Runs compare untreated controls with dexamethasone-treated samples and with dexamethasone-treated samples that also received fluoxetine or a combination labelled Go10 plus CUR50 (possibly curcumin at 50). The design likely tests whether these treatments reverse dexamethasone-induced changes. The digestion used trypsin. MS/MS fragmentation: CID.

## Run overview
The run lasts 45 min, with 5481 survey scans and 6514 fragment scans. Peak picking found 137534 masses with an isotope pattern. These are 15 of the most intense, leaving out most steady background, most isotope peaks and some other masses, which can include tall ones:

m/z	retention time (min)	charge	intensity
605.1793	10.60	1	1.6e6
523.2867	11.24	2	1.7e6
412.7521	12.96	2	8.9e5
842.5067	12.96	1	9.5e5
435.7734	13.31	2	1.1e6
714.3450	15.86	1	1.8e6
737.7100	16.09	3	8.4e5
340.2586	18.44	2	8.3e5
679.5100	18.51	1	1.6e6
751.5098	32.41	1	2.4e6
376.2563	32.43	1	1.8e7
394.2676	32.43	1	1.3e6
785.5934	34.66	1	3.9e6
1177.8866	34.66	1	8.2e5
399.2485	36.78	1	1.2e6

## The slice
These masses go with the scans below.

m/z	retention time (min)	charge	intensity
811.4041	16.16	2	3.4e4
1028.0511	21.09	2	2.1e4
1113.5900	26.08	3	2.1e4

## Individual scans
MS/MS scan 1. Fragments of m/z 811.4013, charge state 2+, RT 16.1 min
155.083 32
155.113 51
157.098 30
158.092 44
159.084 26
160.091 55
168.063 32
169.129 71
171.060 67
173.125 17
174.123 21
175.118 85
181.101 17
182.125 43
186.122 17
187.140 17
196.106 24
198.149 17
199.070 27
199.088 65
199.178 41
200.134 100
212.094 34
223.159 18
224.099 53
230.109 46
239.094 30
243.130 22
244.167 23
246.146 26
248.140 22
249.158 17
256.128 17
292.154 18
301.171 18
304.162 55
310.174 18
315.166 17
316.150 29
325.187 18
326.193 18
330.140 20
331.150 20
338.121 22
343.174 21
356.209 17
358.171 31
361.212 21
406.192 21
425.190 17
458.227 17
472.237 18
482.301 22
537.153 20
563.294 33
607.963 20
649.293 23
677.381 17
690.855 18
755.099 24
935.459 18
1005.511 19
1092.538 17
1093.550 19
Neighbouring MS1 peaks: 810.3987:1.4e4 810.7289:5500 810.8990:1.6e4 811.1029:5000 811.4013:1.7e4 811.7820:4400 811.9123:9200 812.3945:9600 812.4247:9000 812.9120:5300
Peptide: AASLDASEEALWTTR via the M+1 peak - 65%; or none of these - 35%
Explained peaks: y1 at 175.118, y4 at 563.294, y8 at 1005.511, y9 at 1092.538, b3 at 230.109, b5 at 458.227, y1-17 at 158.092, b4-18 at 325.187, y9+i at 1093.550

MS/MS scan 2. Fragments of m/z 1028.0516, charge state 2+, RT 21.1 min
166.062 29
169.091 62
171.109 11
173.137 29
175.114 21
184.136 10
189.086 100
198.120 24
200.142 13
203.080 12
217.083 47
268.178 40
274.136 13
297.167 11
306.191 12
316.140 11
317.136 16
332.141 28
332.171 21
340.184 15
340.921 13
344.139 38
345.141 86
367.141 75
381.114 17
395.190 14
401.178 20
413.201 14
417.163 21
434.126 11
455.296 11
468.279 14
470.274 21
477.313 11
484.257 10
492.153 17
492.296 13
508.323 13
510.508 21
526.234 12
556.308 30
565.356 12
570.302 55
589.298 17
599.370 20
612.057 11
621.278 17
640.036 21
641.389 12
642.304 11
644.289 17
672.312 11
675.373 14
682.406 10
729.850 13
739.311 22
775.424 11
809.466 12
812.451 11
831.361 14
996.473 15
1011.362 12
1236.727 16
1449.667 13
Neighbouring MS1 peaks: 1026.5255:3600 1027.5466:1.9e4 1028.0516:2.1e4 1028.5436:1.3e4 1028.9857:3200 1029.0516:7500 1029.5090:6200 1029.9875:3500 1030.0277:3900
Peptide: unassigned

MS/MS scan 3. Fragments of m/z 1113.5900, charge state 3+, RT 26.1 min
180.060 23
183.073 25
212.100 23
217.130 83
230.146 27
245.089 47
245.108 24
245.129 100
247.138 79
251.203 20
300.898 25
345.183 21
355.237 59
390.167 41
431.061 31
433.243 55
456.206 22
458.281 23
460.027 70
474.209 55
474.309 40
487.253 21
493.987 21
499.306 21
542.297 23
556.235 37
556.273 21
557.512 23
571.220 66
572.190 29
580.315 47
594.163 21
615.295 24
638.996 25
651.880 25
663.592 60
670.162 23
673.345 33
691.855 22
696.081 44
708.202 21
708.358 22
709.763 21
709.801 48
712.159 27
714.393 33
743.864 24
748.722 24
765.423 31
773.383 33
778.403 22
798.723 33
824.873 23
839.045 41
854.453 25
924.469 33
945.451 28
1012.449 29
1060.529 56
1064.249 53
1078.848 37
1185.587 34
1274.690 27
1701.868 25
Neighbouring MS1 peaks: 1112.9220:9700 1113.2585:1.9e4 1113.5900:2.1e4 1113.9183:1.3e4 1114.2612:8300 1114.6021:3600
Peptide: LSREEGTSLSLENLSLNPYEGLLLQFPFVA via the M+2 peak - 50%; or LSREEGTSLSLENLSLN[+0.9840]PYEGLLLQFPFVA via the M+1 peak - 5%; or none of these - 45%
Explained peaks (top candidate): y4 at 433.243, y5 at 580.315, b7 at 773.383, b9^2 at 487.253, b10 at 1060.529

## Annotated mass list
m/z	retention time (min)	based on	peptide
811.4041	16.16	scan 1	AASLDASEEALWTTR via the M+1 peak (uncertain)
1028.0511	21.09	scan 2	unlabelled
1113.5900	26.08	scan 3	LSREEGTSLSLENLSLNPYEGLLLQFPFVA via the M+2 peak (only a guess)